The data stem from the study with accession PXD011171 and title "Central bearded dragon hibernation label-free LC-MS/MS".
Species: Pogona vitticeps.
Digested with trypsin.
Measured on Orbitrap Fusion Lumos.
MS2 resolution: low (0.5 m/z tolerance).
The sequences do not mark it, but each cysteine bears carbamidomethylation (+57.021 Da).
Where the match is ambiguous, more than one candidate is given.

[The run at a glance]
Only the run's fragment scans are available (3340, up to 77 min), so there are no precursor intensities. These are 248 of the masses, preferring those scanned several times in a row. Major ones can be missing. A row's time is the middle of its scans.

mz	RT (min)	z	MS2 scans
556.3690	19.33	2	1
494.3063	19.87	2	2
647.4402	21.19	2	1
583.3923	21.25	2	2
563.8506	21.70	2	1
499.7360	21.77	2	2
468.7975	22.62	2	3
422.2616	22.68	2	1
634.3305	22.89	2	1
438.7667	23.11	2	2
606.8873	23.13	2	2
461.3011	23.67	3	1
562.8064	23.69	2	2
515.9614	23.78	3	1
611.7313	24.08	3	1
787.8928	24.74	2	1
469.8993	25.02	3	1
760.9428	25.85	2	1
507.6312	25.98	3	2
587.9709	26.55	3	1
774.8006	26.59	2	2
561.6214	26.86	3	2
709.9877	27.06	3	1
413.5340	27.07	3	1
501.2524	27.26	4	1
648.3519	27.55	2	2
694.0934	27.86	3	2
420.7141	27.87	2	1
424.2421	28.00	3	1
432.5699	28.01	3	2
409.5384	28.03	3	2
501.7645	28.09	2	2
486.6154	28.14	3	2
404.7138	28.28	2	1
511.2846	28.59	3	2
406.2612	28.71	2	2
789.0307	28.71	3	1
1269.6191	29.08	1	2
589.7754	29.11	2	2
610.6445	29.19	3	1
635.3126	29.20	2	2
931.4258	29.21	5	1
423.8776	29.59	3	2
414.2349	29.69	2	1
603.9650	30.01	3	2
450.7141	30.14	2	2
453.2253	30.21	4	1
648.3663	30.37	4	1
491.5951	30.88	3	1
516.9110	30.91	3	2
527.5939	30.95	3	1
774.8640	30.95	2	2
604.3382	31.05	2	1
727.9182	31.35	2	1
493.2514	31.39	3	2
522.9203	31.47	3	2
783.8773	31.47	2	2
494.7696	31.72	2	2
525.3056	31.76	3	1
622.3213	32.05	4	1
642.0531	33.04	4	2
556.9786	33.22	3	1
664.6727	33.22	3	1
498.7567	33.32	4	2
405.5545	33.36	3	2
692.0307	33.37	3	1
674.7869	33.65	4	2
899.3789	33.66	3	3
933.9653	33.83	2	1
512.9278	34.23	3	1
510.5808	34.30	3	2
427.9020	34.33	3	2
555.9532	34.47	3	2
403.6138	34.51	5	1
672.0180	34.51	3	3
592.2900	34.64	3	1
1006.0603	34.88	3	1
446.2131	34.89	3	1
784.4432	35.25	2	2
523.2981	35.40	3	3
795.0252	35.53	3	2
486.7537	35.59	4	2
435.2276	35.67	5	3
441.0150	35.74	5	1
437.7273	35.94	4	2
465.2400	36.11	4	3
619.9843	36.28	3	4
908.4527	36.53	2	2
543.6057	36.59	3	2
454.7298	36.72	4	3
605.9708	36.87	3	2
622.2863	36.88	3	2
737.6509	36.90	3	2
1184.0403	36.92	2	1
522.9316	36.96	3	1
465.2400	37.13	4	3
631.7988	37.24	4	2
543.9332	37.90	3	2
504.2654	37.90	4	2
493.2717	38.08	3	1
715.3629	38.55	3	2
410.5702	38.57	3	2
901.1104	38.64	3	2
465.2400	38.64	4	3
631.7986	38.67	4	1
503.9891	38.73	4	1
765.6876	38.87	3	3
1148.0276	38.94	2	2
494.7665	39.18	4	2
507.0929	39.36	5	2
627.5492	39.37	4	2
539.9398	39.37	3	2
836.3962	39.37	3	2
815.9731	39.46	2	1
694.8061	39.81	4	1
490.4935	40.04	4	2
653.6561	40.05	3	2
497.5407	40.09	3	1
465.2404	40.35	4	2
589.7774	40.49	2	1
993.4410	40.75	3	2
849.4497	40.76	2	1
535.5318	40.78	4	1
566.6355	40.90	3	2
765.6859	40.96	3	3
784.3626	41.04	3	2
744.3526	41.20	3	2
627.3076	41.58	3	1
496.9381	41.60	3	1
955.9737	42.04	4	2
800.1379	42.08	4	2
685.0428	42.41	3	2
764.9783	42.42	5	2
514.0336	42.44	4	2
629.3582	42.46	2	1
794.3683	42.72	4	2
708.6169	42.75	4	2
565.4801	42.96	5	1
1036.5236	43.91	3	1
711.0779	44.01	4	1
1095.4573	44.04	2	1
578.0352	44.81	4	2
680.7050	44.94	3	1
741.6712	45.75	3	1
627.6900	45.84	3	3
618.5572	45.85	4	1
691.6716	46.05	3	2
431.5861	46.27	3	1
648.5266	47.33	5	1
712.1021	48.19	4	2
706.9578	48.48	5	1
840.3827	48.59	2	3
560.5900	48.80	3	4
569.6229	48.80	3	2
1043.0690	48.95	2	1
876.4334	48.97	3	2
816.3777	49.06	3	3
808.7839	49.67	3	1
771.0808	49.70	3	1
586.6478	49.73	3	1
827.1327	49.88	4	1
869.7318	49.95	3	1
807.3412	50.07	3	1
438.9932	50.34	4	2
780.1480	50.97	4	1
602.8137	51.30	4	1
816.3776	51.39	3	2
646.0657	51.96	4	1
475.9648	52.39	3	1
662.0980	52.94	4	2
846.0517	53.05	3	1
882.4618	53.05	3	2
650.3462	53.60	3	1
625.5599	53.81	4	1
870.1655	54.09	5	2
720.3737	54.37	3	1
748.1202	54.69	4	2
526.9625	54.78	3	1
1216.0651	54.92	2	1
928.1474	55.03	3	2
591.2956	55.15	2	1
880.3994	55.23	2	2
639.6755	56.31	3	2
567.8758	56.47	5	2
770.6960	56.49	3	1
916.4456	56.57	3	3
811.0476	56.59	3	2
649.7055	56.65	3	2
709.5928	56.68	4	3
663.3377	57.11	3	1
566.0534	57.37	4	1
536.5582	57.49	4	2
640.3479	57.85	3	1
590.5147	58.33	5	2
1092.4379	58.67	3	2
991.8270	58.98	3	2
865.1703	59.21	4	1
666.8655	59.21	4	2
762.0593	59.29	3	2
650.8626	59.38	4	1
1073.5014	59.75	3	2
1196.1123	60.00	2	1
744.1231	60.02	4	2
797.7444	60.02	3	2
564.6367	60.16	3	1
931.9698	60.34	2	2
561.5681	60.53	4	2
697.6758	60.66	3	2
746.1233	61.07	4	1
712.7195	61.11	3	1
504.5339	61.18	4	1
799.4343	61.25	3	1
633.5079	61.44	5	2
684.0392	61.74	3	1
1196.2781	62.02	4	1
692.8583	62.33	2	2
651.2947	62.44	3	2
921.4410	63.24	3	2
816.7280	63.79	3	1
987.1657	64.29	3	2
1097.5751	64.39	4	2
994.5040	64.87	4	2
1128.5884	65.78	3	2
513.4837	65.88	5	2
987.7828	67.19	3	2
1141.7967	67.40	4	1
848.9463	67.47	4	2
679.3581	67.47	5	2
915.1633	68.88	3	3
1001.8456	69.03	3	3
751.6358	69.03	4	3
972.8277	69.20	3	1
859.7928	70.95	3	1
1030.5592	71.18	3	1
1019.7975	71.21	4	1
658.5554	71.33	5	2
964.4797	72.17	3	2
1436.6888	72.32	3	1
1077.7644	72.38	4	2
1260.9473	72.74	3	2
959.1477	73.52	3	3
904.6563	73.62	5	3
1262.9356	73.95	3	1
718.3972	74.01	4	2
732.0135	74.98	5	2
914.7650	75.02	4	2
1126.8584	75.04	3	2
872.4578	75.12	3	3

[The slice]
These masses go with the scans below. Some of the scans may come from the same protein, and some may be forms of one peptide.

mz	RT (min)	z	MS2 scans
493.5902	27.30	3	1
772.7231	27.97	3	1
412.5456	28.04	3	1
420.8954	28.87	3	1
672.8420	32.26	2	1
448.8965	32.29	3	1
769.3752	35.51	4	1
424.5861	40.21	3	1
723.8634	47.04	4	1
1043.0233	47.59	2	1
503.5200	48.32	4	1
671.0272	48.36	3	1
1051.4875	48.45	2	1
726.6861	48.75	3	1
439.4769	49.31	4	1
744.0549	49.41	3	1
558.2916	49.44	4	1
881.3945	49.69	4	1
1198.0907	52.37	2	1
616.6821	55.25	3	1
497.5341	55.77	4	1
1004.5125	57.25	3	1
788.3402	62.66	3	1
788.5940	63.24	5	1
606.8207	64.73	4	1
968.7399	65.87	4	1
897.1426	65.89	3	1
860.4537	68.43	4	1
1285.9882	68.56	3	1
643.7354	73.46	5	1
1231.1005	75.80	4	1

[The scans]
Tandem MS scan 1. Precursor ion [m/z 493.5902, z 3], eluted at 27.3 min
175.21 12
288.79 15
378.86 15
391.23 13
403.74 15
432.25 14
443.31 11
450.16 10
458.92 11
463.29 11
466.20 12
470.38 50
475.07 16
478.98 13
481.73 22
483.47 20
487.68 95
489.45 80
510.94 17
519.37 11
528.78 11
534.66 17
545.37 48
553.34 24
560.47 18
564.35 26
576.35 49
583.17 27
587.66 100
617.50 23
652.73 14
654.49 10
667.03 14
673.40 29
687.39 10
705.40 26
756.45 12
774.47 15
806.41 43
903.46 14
First choice: SRTSIQTEGKTDR
Confidence: 99%
Protein: Catenin alpha-3 isoform X1 (CTNNA3, A0ABM5G0V6)
What each peak is: 175.21 y1, 288.79 y5^2, 378.86 b7-H2O^2 or y10^3, 391.23 y3, 403.74 y7^2, 432.25 b4, 443.31 b8-H2O^2, 487.68 parent-H2O^3, 519.37 y4, 545.37 b5, 576.35 y5, 652.73 b12^2, 673.40 b6, 687.39 y6-H2O or y12-H2O^2, 705.40 y6, 756.45 b7-H2O, 774.47 b7, 806.41 y7, 903.46 b8

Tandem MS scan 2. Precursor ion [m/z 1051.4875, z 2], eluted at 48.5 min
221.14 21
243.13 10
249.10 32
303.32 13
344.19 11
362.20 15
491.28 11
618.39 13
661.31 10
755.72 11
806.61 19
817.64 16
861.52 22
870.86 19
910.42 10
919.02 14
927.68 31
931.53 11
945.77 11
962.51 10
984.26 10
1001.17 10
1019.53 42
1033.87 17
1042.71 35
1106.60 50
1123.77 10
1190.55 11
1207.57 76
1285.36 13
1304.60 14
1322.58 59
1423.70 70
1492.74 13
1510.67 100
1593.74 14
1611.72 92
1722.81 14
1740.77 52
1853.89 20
First choice: TFLETSTDTSGTNEWEKR
Confidence: 99%
Protein: Band 4.1-like protein 3 isoform X1 (EPB41L3, A0A6J0TT08)
What each peak is: 221.14 a2, 249.10 b2, 303.32 y2, 344.19 b3-H2O, 362.20 b3, 491.28 b4, 618.39 y4, 661.31 b6-H2O, 755.72 y13^2, 806.61 y14^2, 861.52 y6, 870.86 y15^2, 927.68 y16^2, 962.51 y7, 1001.17 y17^2, 1019.53 y8, 1042.71 parent-H2O^2, 1106.60 y9, 1190.55 y10-NH3, 1207.57 y10, 1304.60 y11-H2O, 1322.58 y11, 1423.70 y12, 1492.74 y13-H2O, 1510.67 y13, 1593.74 y14-H2O, 1611.72 y14, 1722.81 y15-H2O, 1740.77 y15, 1853.89 y16

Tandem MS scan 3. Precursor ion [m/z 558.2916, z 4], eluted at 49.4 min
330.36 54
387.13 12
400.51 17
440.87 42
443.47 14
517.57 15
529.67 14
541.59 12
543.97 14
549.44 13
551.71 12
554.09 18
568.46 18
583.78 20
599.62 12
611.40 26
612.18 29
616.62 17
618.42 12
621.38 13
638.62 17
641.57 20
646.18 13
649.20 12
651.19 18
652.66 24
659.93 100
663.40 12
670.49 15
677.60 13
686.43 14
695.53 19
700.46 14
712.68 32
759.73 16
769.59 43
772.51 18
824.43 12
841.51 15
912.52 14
First choice: NQKVIEEAPSTFLDPETRR
Confidence: 99%
Protein: Propionyl-CoA carboxylase alpha chain, mitochondrial (PCCA, A0ABM5FZB9)
What each peak is: 517.57 y8^2, 554.09 parent-H2O^4, 599.62 b11^2, 611.40 y10^2, 641.57 y5-NH3, 659.93 y11^2, 695.53 y12^2 or b6-NH3, 712.68 b6, 841.51 b7, 912.52 b8

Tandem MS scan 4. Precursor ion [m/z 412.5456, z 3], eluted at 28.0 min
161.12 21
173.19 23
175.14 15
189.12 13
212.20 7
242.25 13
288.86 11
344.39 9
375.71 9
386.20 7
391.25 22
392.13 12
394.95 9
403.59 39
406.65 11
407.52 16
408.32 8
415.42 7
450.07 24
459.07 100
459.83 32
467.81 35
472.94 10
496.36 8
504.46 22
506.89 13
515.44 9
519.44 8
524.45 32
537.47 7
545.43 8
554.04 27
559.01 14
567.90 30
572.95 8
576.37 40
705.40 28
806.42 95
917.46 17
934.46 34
Compared with scan 1, this peptide measures about 243.13 Da lighter. Recurring here: scan 1's y1, y3, y4, y5, y5^2, y6, y7 and y7^2. Shifted by that mass: that scan's b4 to 189.12 (b2 here).
First choice: TSIQTEGKTDR
Confidence: 99%
Protein: Catenin alpha-3 isoform X1 (CTNNA3, A0ABM5G0V6)
What each peak is: 161.12 a2, 175.14 y1, 189.12 b2, 288.86 y5^2, 391.25 y3, 394.95 y7-H2O^2, 403.59 y7^2, 406.65 parent-H2O^3, 467.81 y8^2, 515.44 y9-H2O^2, 519.44 y4, 524.45 y9^2, 559.01 y10-H2O^2, 567.90 y10^2, 576.37 y5, 705.40 y6, 806.42 y7, 917.46 y8-NH3, 934.46 y8

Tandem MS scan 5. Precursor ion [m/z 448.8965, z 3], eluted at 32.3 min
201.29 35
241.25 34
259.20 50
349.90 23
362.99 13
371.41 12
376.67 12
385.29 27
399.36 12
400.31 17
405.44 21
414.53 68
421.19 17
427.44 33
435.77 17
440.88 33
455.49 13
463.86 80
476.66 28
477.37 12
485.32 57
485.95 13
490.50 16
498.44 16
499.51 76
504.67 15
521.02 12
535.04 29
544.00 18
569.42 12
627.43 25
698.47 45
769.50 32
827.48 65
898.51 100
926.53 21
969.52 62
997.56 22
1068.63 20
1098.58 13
First choice: ARKAAEAEVAAEE
Confidence: 99%
Protein: NADH dehydrogenase [ubiquinone] 1 beta subcomplex subunit 10 (NDUFB10, A0ABM5F100)
What each peak is: 349.90 b7^2, 399.36 a4, 400.31 b12^3, 405.44 b8-H2O^2, 414.53 b8^2, 427.44 b4, 463.86 b9^2, 490.50 b10-H2O^2, 498.44 b5, 499.51 b10^2, 535.04 b11^2, 627.43 b6, 698.47 b7, 827.48 b8, 926.53 b9, 997.56 b10, 1068.63 b11

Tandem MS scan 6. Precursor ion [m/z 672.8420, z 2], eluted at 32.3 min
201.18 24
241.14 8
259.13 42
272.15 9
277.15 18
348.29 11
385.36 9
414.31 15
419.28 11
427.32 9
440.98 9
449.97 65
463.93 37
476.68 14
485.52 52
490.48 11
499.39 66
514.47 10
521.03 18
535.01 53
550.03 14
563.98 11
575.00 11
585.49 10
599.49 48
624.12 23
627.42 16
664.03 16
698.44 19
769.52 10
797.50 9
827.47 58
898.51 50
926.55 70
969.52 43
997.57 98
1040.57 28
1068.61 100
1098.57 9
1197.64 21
The same neutral mass as scan 5, in a different charge state and at about the same time. Shared peaks include scan 5's b8, b8^2, b9, b9^2, b10, b10^2, b11 and b11^2.
First choice: ARKAAEAEVAAEE
Confidence: 99%
Protein: NADH dehydrogenase [ubiquinone] 1 beta subcomplex subunit 10 (NDUFB10, A0ABM5F100)
What each peak is: 259.13 y2-H2O, 277.15 y2, 348.29 y3, 414.31 b8^2, 419.28 y4, 427.32 b4, 463.93 b9^2, 499.39 b10^2, 535.01 b11^2, 599.49 b12^2, 627.42 b6, 664.03 parent-H2O^2, 698.44 b7, 827.47 b8, 926.55 b9, 997.57 b10, 1068.61 b11, 1197.64 b12

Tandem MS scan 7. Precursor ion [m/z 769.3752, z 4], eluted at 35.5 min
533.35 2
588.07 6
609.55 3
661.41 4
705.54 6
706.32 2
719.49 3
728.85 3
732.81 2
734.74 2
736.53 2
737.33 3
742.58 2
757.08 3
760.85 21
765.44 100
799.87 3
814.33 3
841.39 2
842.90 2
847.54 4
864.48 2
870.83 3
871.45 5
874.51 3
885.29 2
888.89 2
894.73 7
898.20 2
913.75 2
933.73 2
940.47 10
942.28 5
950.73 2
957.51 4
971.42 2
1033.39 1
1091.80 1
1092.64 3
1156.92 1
First choice: not identified

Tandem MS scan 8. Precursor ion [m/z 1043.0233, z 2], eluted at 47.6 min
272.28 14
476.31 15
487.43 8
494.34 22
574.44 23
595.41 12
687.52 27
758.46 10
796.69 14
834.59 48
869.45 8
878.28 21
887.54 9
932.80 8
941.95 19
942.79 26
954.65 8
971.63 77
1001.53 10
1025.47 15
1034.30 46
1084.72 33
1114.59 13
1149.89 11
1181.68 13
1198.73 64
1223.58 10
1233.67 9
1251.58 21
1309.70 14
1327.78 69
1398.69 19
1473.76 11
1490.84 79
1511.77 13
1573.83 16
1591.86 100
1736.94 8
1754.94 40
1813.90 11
First choice: SDKYTYENLHFLSSKPR
Confidence: 99%
Protein: Myozenin-2 (MYOZ2, A0A6J0STT9)
What each peak is: 272.28 y2, 476.31 b4-H2O, 487.43 y4, 494.34 b4, 574.44 y5, 595.41 b5, 687.52 y6, 758.46 b6, 796.69 y13^2, 834.59 y7, 869.45 b7-H2O, 878.28 y14^2, 887.54 b7, 941.95 y15^2, 954.65 y8-NH3, 971.63 y8, 1001.53 b8, 1034.30 parent-H2O^2, 1084.72 y9, 1114.59 b9, 1181.68 y10-NH3, 1198.73 y10, 1233.67 b10-H2O, 1251.58 b10, 1309.70 y11-H2O, 1327.78 y11, 1398.69 b11, 1473.76 y12-NH3, 1490.84 y12, 1511.77 b12, 1573.83 y13-H2O, 1591.86 y13, 1736.94 y14-H2O, 1754.94 y14, 1813.90 b15

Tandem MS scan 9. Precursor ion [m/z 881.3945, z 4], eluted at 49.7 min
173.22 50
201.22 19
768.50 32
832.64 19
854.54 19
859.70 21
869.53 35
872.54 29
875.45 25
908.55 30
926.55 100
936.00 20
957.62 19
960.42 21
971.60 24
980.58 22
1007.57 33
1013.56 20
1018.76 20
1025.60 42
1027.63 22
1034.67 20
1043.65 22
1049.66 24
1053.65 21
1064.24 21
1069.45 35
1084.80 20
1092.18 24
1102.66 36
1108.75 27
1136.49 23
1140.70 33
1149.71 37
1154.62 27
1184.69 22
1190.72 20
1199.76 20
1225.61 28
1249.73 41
First choice: SLDGASVNENHEMYMKDSMSAAEVGTGQYATTK
Confidence: 90%
Protein: Band 4.1-like protein 3 isoform X1 (EPB41L3, A0A6J0TT08)
What each peak is: 173.22 a2, 201.22 b2, 768.50 y7, 869.53 y8, 908.55 y9-H2O, 926.55 y9, 1007.57 y10-H2O, 1025.60 y10, 1140.70 b21-H2O^2, 1149.71 b21^2, 1154.62 y11, 1225.61 y12 or a12, 1249.73 b23^2

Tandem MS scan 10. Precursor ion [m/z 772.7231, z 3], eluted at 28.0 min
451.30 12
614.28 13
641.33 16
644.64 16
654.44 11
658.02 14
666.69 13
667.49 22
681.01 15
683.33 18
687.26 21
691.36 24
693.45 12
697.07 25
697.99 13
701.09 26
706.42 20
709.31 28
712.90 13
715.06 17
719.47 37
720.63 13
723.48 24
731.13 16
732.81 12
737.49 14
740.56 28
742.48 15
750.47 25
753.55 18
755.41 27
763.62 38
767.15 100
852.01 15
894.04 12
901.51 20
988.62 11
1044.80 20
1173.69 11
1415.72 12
First choice: ARPSSDLNNSTGQSPHHKVQR
Confidence: 90%
Protein: MAP/microtubule affinity-regulating kinase 3 (MARK3, A0A6J0UV88)
What each peak is: 451.30 y7^2, 614.28 b6, 667.49 y5, 697.07 y19^3, 767.15 parent-H2O^3, 852.01 y15^2, 894.04 b17^2, 901.51 y7, 988.62 y8, 1173.69 y10, 1415.72 b14

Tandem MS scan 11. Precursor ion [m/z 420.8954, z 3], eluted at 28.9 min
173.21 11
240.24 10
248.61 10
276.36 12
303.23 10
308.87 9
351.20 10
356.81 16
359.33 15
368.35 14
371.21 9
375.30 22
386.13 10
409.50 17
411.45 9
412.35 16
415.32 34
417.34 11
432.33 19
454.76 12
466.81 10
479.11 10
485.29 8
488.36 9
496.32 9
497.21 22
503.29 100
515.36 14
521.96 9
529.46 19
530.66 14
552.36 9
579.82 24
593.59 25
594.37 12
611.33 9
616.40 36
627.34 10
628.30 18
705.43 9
First choice: QKEQMIAERK
Confidence: 99%
Protein: NADH dehydrogenase [ubiquinone] 1 beta subcomplex subunit 10 (NDUFB10, A0ABM5F100)
What each peak is: 303.23 y2, 308.87 y5^2, 386.13 b3, 432.33 y3, 485.29 y4-H2O, 496.32 b4-H2O, 497.21 b4-NH3, 503.29 y4, 616.40 y5, 627.34 b5-H2O

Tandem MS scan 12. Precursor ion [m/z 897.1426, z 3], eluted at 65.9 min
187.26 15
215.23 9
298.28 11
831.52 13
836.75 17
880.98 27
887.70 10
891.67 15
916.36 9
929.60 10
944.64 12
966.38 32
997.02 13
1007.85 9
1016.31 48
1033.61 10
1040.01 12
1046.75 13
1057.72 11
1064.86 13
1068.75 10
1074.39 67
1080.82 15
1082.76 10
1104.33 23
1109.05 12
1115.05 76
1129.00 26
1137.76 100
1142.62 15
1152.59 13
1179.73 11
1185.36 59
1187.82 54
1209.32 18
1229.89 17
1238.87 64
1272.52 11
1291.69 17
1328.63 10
First choice: TLTVQDTGIGMTREELLSNLGTIAR
Confidence: 90%
Protein: Heat shock protein 75 kDa, mitochondrial (TRAP1, A0ABM5EZG0)
What each peak is: 187.26 a2, 215.23 b2, 298.28 b3-H2O, 831.52 y8, 880.98 y16^2, 929.60 b9, 944.64 y9, 966.38 y18^2, 1016.31 y19^2, 1057.72 y10, 1074.39 y20^2, 1137.76 y21^2, 1187.82 y22^2

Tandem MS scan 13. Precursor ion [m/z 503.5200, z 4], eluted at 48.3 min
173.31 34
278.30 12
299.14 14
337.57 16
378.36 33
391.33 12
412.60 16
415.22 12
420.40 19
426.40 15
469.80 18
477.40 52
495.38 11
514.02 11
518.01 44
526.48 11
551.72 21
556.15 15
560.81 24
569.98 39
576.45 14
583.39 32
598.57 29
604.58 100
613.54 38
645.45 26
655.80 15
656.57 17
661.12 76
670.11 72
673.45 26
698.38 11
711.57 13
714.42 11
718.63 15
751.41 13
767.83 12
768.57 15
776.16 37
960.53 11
First choice: SLPDRTPFHSSLPVVGSSK
Confidence: 99%
Protein: Dematin isoform X4 (DMTN, A0ABM5EQ03)
What each peak is: 173.31 a2, 337.57 y7^2, 378.36 y4, 477.40 y5, 526.48 b9^2, 569.98 b10^2, 576.45 y6, 604.58 y17^3 or b11-H2O^2, 613.54 b11^2, 661.12 b12-H2O^2, 670.11 b12^2, 673.45 y7, 718.63 b13^2, 960.53 y10

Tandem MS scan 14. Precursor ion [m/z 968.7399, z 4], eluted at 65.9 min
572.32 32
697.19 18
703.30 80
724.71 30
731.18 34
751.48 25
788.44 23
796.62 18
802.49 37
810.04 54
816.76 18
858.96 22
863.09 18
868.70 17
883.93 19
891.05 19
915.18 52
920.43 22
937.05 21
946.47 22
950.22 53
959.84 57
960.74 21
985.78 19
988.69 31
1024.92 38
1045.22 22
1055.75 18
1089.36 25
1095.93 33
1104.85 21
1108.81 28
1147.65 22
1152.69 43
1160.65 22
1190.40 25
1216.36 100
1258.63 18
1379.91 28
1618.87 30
First choice: SFNRTPKGWTSENIPIM(ox)ITIQPTEVNVVPETEDL
Confidence: 90%
Protein: Myozenin-2 (MYOZ2, A0A6J0STT9)
What each peak is: 697.19 b18^3, 703.30 y6 or b6, 731.18 b19^3, 802.49 y7, 810.04 b14^2, 915.18 b16^2, 920.43 b24^3, 988.69 b17^2, 1045.22 b18^2, 1095.93 b19^2, 1147.65 a10, 1216.36 b21^2, 1379.91 b24^2, 1618.87 b14

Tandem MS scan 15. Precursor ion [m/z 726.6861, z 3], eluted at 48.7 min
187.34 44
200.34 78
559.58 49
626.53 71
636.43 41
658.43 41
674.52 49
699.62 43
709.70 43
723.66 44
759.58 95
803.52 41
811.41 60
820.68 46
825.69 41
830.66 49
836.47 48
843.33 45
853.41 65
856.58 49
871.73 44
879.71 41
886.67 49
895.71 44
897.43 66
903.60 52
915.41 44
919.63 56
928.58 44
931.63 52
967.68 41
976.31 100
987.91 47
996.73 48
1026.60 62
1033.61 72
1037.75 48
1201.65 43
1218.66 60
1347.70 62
First choice: NLCSWAVEGKNCTVNAQVK
Confidence: 99%
Protein: Glutamine amidotransferase-like class 1 domain-containing protein 3, mitochondrial isoform X2 (LOC110073857, A0A6J0SS37)
What each peak is: 200.34 a2, 559.58 y5, 658.43 y6, 674.52 y12^2, 759.58 y7, 919.63 y8, 976.31 y17^2, 1033.61 y9, 1218.66 y11, 1347.70 y12

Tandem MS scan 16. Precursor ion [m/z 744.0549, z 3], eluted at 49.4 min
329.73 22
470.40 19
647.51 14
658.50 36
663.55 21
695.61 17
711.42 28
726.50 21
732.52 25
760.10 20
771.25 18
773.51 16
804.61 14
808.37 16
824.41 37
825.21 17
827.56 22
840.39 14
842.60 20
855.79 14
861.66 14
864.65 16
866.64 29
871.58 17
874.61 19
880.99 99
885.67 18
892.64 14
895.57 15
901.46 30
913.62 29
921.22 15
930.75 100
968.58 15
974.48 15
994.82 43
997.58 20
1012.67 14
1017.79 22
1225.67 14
First choice: NQKVIEEAPSTFLDPETRR
Confidence: 90%
Protein: Propionyl-CoA carboxylase alpha chain, mitochondrial (PCCA, A0ABM5FZB9)
What each peak is: 329.73 y5^2, 470.40 b4, 658.50 y5, 695.61 y12^2, 760.10 y13^2, 773.51 y6, 824.41 y14^2, 880.99 y15^2, 930.75 y16^2, 994.82 y17^2

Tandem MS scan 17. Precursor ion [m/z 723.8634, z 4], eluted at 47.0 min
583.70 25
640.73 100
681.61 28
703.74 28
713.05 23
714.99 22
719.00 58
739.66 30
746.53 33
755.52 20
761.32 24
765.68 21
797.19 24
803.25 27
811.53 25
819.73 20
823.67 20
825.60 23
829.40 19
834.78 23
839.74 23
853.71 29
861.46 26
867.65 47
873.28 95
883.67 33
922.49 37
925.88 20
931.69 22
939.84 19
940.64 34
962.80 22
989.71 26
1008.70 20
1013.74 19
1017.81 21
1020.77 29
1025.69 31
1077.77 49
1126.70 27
First choice: KFPLCDGSHTKHNDETGDNVGPLIIK
Confidence: 99%
Protein: CDGSH iron-sulfur domain-containing protein 1 (CISD1, A0A6J0SYN8)
What each peak is: 583.70 y5, 640.73 y6, 719.00 b19^3, 739.66 y7, 811.53 y15^2, 819.73 b14^2, 853.71 y8, 873.28 y24^3, 922.49 y25^3, 1008.70 y10-NH3, 1020.77 b18^2, 1025.69 y10, 1077.77 b19^2, 1126.70 y11

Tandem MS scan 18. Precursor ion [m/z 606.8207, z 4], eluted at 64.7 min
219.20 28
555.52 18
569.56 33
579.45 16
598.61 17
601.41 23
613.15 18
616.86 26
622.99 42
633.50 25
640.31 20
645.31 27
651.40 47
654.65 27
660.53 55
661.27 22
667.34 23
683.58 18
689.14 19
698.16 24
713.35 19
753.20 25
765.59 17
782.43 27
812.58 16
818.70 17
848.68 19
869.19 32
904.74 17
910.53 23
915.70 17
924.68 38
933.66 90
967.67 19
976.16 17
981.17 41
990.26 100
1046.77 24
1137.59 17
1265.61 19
First choice: VAHTEEDKQVQKETLELLNSL
Confidence: 99%
Protein: Regulator of microtubule dynamics protein 1 (RMDN1, A0ABM5GC27)
What each peak is: 219.20 y2, 569.56 b10^2, 622.99 b16^3, 633.50 b11^2, 660.53 b17^3, 667.34 b6, 753.20 b13-H2O^2, 782.43 b7, 812.58 b14^2, 869.19 b15^2, 910.53 b8, 924.68 b16-H2O^2, 933.66 b16^2, 981.17 b17-H2O^2, 990.26 b17^2, 1046.77 b18^2, 1137.59 b10, 1265.61 b11

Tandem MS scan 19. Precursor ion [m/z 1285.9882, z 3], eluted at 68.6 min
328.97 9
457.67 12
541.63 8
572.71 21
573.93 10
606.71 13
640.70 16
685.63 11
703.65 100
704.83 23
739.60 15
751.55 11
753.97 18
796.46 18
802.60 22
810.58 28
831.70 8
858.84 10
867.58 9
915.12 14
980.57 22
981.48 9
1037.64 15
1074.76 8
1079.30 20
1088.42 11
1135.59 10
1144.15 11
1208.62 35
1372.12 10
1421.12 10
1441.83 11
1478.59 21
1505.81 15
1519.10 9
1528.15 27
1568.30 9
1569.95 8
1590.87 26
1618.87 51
Relative to scan 14, the neutral mass is about 15.99 Da lighter. Shared peaks include that scan's b14 and y7. Moved by the same mass, divided by the ion's charge: that scan's b21^2 to 1208.62, b24^2 to 1372.12.
First choice: SFNRTPKGWTSENIPIMITIQPTEVNVVPETEDL
Confidence: 90%
Protein: Myozenin-2 (MYOZ2, A0A6J0STT9)
What each peak is: 606.71 y5 or b5, 685.63 b6-H2O or y6-H2O, 703.65 y6 or b6, 802.60 y7, 831.70 b7, 858.84 b15^2, 915.12 b16^2 or b24^3, 1074.76 b9, 1135.59 b20-H2O^2, 1208.62 b21^2, 1372.12 b24^2, 1441.83 y13, 1478.59 b26^2, 1505.81 b13, 1519.10 b27-H2O^2, 1528.15 b27^2, 1569.95 y14, 1618.87 b14

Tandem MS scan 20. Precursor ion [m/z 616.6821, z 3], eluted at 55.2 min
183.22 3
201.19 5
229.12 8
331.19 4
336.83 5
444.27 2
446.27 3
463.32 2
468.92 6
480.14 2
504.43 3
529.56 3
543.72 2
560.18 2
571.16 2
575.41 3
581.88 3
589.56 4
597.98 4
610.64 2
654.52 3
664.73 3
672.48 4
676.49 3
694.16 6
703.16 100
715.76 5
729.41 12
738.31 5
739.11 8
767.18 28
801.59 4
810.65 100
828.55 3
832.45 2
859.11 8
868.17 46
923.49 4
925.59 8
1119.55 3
First choice: no confident match

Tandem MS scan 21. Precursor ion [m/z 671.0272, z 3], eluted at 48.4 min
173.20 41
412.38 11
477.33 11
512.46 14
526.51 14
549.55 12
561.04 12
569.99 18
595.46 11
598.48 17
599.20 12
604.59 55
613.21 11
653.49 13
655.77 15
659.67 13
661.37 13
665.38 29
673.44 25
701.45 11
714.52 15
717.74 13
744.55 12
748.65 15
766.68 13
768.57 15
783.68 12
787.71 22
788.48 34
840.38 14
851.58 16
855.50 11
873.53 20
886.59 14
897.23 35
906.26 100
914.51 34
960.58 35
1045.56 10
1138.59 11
The same neutral mass as scan 13, in a different charge state and at about the same time. Recurring here: scan 13's b9^2, b10^2, b11^2, y5, y7 and y10.
First choice: SLPDRTPFHSSLPVVGSSK
Confidence: 90%
Protein: Dematin isoform X4 (DMTN, A0ABM5EQ03)
What each peak is: 173.20 a2, 477.33 y5, 512.46 b14^3, 526.51 b9^2, 549.55 y11^2, 561.04 b10-H2O^2, 569.99 b10^2, 604.59 y17^3 or b11-H2O^2, 613.21 b11^2, 665.38 parent-H2O^3, 673.44 y7, 873.53 y9, 886.59 a8, 897.23 y17-H2O^2, 906.26 y17^2, 914.51 b8, 960.58 y10, 1138.59 b10

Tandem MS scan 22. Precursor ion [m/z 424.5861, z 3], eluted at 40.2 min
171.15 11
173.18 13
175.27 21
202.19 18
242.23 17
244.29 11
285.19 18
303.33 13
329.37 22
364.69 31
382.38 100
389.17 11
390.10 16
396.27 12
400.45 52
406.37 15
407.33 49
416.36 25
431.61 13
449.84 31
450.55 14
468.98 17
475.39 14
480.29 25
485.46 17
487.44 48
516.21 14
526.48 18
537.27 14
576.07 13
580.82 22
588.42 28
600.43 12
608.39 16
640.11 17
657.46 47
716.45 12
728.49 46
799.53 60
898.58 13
First choice: SNTAVAAGIAIKR
Confidence: 99%
Protein: LOW QUALITY PROTEIN: apolipoprotein B-100 (APOB, A0A6J0VKM0)
What each peak is: 175.27 y1, 202.19 b2, 244.29 y4^2, 285.19 b3-H2O or y2-H2O, 303.33 y2, 329.37 y6^2, 364.69 y7^2, 400.45 y8^2, 416.36 y3, 449.84 y9^2, 485.46 b11^2 or y10^2, 487.44 y4, 600.43 y5, 657.46 y6, 728.49 y7, 799.53 y8, 898.58 y9

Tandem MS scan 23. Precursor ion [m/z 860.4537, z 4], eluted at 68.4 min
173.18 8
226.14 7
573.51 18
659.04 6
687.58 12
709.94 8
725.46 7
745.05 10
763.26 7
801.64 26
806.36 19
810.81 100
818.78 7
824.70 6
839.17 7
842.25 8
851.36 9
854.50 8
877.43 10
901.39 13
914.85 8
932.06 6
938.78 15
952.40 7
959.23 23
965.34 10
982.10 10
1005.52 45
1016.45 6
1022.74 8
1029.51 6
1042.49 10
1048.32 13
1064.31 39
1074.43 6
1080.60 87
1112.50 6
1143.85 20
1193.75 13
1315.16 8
First choice: TVPQAEALDKVCPIDTVIDLDVPFETIRQR
Confidence: 99%
Protein: GTP:AMP phosphotransferase AK3, mitochondrial (AK3, A0ABM5FS64)
What each peak is: 173.18 a2, 573.51 y9^2, 687.58 y11^2, 709.94 y18^3, 745.05 y12^2, 763.26 y19^3, 801.64 y13^2, 839.17 y21^3, 851.36 y14^2, 877.43 y22^3, 901.39 y15^2, 914.85 y23^3, 938.78 y24^3, 959.23 y16^2, 1005.52 y26^3, 1029.51 y8-NH3, 1048.32 y27^3, 1064.31 y18^2, 1080.60 y28^3, 1143.85 y19^2, 1193.75 y20^2, 1315.16 y22^2

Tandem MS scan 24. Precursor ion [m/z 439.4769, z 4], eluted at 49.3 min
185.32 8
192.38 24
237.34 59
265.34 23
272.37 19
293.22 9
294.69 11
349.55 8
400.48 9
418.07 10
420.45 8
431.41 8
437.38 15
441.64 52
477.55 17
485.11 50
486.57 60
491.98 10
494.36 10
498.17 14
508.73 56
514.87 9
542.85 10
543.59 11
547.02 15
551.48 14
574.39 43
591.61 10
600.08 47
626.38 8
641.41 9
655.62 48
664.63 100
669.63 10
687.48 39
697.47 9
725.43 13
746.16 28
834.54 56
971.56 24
Compared with scan 8, the neutral mass is about 330.15 Da lighter. The peaks in common include scan 8's y2, y5, y6, y7 and y8.
First choice: YTYENLHFLSSKPR
Confidence: 99%
Protein: Myozenin-2 (MYOZ2, A0A6J0STT9)
What each peak is: 272.37 y2, 400.48 y10^3 or y3, 418.07 y7^2, 477.55 y8-H2O^2, 486.57 y8^2, 542.85 y9^2, 574.39 y5, 591.61 b9^2 or y10-NH3^2, 600.08 y10^2, 664.63 y11^2, 687.48 y6, 746.16 y12^2, 834.54 y7, 971.56 y8

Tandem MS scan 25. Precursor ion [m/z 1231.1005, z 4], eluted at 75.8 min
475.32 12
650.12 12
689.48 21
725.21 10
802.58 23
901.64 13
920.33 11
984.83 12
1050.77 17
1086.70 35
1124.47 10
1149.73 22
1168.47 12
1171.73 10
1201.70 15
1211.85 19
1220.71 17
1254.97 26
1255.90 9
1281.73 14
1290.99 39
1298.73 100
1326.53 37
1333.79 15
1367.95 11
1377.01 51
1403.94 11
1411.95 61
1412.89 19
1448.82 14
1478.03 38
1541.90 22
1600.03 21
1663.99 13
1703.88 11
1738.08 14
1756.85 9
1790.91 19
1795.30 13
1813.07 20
First choice: no confident match

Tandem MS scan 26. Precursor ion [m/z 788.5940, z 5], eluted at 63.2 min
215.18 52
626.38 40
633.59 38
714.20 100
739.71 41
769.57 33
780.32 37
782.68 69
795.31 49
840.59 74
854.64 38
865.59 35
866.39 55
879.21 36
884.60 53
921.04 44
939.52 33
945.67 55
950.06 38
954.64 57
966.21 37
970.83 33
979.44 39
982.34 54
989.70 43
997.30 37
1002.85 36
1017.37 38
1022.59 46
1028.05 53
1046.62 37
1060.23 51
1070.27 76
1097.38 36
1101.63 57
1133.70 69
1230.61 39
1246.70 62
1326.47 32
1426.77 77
First choice: SMTCPSTGLNEEDLVHIGKVASSVPVENFTIHGGLSR
Confidence: 90%
Protein: 2-oxoglutarate dehydrogenase complex component E1 (OGDH, A0A6J0UEZ2)
What each peak is: 626.38 y6, 840.59 y8, 1028.05 y20^2, 1101.63 y10, 1230.61 y11, 1426.77 y13

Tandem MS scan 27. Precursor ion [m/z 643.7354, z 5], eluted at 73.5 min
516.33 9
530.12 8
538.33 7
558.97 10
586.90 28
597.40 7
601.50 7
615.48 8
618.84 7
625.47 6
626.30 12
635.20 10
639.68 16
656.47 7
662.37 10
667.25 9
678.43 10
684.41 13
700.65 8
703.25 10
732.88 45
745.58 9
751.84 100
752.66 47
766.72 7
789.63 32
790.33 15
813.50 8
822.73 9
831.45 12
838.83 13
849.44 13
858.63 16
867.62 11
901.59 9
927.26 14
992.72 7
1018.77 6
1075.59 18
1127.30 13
First choice: LASEDVSFIGPDMHAIQAMGDKIESKLLAK
Confidence: 99%
Protein: Propionyl-CoA carboxylase alpha chain, mitochondrial (PCCA, A0ABM5FZB9)
What each peak is: 516.33 b5, 597.40 b6-H2O, 601.50 y11^2, 615.48 b6, 662.37 y18^3, 684.41 b7-H2O, 700.65 y19^3, 732.88 y20^3, 751.84 y21^3, 789.63 y22^3, 831.45 b8-H2O, 838.83 y23^3, 849.44 b8, 858.63 y16^2, 867.62 y24^3, 901.59 y8, 927.26 y17^2, 992.72 y18^2, 1127.30 y21^2

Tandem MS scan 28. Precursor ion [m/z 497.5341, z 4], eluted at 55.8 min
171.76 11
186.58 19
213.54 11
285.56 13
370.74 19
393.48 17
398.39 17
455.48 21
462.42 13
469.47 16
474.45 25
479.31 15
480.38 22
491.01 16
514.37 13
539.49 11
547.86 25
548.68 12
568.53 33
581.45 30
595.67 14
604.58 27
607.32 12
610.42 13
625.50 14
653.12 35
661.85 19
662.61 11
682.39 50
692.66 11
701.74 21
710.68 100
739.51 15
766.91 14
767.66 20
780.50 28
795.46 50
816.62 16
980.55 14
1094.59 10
First choice: AVGKVIPDLNGKLTGMAFR
Confidence: 99%
Protein: Glyceraldehyde-3-phosphate dehydrogenase (GAPDH, A0A6J0UNX2)
What each peak is: 393.48 y3, 398.39 y7^2 or b12^3, 455.48 b5, 462.42 y8^2, 491.01 y9^2, 547.86 y10^2, 568.53 b6, 581.45 y5, 595.67 y11-H2O^2, 604.58 y11^2, 653.12 y12-H2O^2 or b13^2, 661.85 y12^2, 682.39 y6, 701.74 y13-H2O^2, 710.68 y13^2, 766.91 y14^2, 780.50 b8, 795.46 y7, 816.62 y15^2, 980.55 y9, 1094.59 y10

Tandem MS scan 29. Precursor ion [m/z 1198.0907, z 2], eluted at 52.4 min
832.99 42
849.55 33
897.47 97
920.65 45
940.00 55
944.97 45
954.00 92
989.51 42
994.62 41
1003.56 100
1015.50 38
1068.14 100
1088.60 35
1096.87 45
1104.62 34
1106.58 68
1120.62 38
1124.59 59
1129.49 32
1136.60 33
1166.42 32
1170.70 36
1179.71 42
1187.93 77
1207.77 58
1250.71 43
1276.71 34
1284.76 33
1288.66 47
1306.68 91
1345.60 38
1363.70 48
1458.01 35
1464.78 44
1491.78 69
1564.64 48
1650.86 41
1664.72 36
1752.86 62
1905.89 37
First choice: VKAVYCKAGETVGEGDELVELE
Confidence: 99%
Protein: Propionyl-CoA carboxylase alpha chain, mitochondrial (PCCA, A0ABM5FZB9)
What each peak is: 849.55 b7, 920.65 b8, 1068.14 b20^2, 1088.60 b10-H2O, 1106.58 b10, 1207.77 b11, 1288.66 b12-H2O, 1306.68 b12, 1363.70 b13, 1664.72 b16

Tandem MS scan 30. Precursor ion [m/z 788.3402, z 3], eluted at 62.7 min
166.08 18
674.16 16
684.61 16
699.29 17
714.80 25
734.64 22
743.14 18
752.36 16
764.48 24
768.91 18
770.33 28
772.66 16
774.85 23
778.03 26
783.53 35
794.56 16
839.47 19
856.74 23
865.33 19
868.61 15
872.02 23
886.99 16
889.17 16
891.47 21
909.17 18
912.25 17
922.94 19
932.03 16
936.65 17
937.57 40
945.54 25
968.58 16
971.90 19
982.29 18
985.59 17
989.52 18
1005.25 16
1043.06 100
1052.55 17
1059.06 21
First choice: GGYWESKEKQDWSMCPDIF
Confidence: 90%
Protein: Oxysterol-binding protein (OSBP, A0A6J0TPB3)
What each peak is: 166.08 y1, 856.74 b14^2, 985.59 b16^2, 1043.06 b17^2

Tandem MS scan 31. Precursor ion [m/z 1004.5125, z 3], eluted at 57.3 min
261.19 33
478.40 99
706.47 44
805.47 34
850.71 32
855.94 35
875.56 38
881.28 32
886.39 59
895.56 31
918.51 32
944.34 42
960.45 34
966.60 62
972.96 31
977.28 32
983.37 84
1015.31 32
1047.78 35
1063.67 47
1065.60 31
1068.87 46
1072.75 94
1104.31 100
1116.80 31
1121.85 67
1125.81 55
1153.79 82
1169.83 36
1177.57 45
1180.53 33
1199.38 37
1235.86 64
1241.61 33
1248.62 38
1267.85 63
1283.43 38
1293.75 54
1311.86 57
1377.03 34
First choice: IM(ox)EGPAFNHLDAPVVRVTGADVPMPYAK
Confidence: 90%
Protein: Pyruvate dehydrogenase E1 component subunit beta (PDHB, A0A6J0TU79)
What each peak is: 261.19 b2, 478.40 y4, 706.47 y6, 805.47 y7, 850.71 y16^2, 855.94 y24^3, 886.39 y17^2, 1068.87 y20^2, 1104.31 b21^2, 1125.81 y21^2, 1153.79 b22^2, 1199.38 y22^2, 1241.61 b11, 1248.62 y12, 1267.85 b24^2, 1283.43 y24^2, 1311.86 y25^2

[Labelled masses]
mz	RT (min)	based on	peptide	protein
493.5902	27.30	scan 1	SRTSIQTEGKTDR	CTNNA3
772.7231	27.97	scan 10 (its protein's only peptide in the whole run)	ARPSSDLNNSTGQSPHHKVQR	MARK3 (rests on one peptide)
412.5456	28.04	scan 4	TSIQTEGKTDR	CTNNA3
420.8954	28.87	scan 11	QKEQMIAERK	NDUFB10
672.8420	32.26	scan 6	ARKAAEAEVAAEE	NDUFB10
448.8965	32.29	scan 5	ARKAAEAEVAAEE	NDUFB10
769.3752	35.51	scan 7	no label	-
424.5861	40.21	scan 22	SNTAVAAGIAIKR	APOB
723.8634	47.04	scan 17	KFPLCDGSHTKHNDETGDNVGPLIIK	CISD1
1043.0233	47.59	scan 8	SDKYTYENLHFLSSKPR	MYOZ2
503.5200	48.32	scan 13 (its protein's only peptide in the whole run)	SLPDRTPFHSSLPVVGSSK	DMTN (rests on one peptide)
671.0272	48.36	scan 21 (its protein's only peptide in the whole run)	SLPDRTPFHSSLPVVGSSK	DMTN (rests on one peptide)
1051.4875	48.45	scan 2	TFLETSTDTSGTNEWEKR	EPB41L3
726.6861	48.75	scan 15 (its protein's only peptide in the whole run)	NLCSWAVEGKNCTVNAQVK	Glutamine amidotransferase-like class 1 domain-containing protein 3, mitochondrial isoform X2 (A0A6J0SS37) (rests on one peptide)
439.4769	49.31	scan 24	YTYENLHFLSSKPR	MYOZ2
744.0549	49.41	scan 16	NQKVIEEAPSTFLDPETRR	PCCA
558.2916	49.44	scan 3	NQKVIEEAPSTFLDPETRR	PCCA
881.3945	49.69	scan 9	SLDGASVNENHEMYMKDSMSAAEVGTGQYATTK	EPB41L3
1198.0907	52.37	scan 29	VKAVYCKAGETVGEGDELVELE	PCCA
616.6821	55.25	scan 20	no label	-
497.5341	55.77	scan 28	AVGKVIPDLNGKLTGMAFR	GAPDH
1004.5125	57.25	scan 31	IM(ox)EGPAFNHLDAPVVRVTGADVPMPYAK	PDHB
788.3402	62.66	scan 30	GGYWESKEKQDWSMCPDIF	OSBP
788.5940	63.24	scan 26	SMTCPSTGLNEEDLVHIGKVASSVPVENFTIHGGLSR	OGDH
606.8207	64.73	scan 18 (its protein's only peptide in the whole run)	VAHTEEDKQVQKETLELLNSL	RMDN1 (rests on one peptide)
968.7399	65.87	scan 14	SFNRTPKGWTSENIPIM(ox)ITIQPTEVNVVPETEDL	MYOZ2
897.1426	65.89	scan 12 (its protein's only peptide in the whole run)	TLTVQDTGIGMTREELLSNLGTIAR	TRAP1 (rests on one peptide)
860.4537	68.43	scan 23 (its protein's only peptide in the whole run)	TVPQAEALDKVCPIDTVIDLDVPFETIRQR	AK3 (rests on one peptide)
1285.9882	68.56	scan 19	SFNRTPKGWTSENIPIMITIQPTEVNVVPETEDL	MYOZ2
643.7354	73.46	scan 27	LASEDVSFIGPDMHAIQAMGDKIESKLLAK	PCCA
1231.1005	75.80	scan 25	no label	-

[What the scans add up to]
- Scans 1 and 4: 2 peptides of Catenin alpha-3 isoform X1 (CTNNA3, A0ABM5G0V6). These scans cover residues 648-660 of its 896 residues.
- Scans 2 and 9: 2 peptides of Band 4.1-like protein 3 isoform X1 (EPB41L3, A0A6J0TT08). These scans cover residues 447-479 and 782-799 of its 1405 residues.
- Scans 3, 16, 27 and 29: 3 peptides of Propionyl-CoA carboxylase alpha chain, mitochondrial (PCCA, A0ABM5FZB9). These scans cover residues 157-186, 297-315 and 708-729 of its 729 residues.
- Scans 5, 6 and 11: 2 peptides of NADH dehydrogenase [ubiquinone] 1 beta subcomplex subunit 10 (NDUFB10, A0ABM5F100). These scans cover residues 156-178 of its 178 residues.
- Scans 8, 14, 19 and 24: 3 peptides of Myozenin-2 (MYOZ2, A0A6J0STT9). These scans cover residues 68-84 and 234-267 of its 267 residues.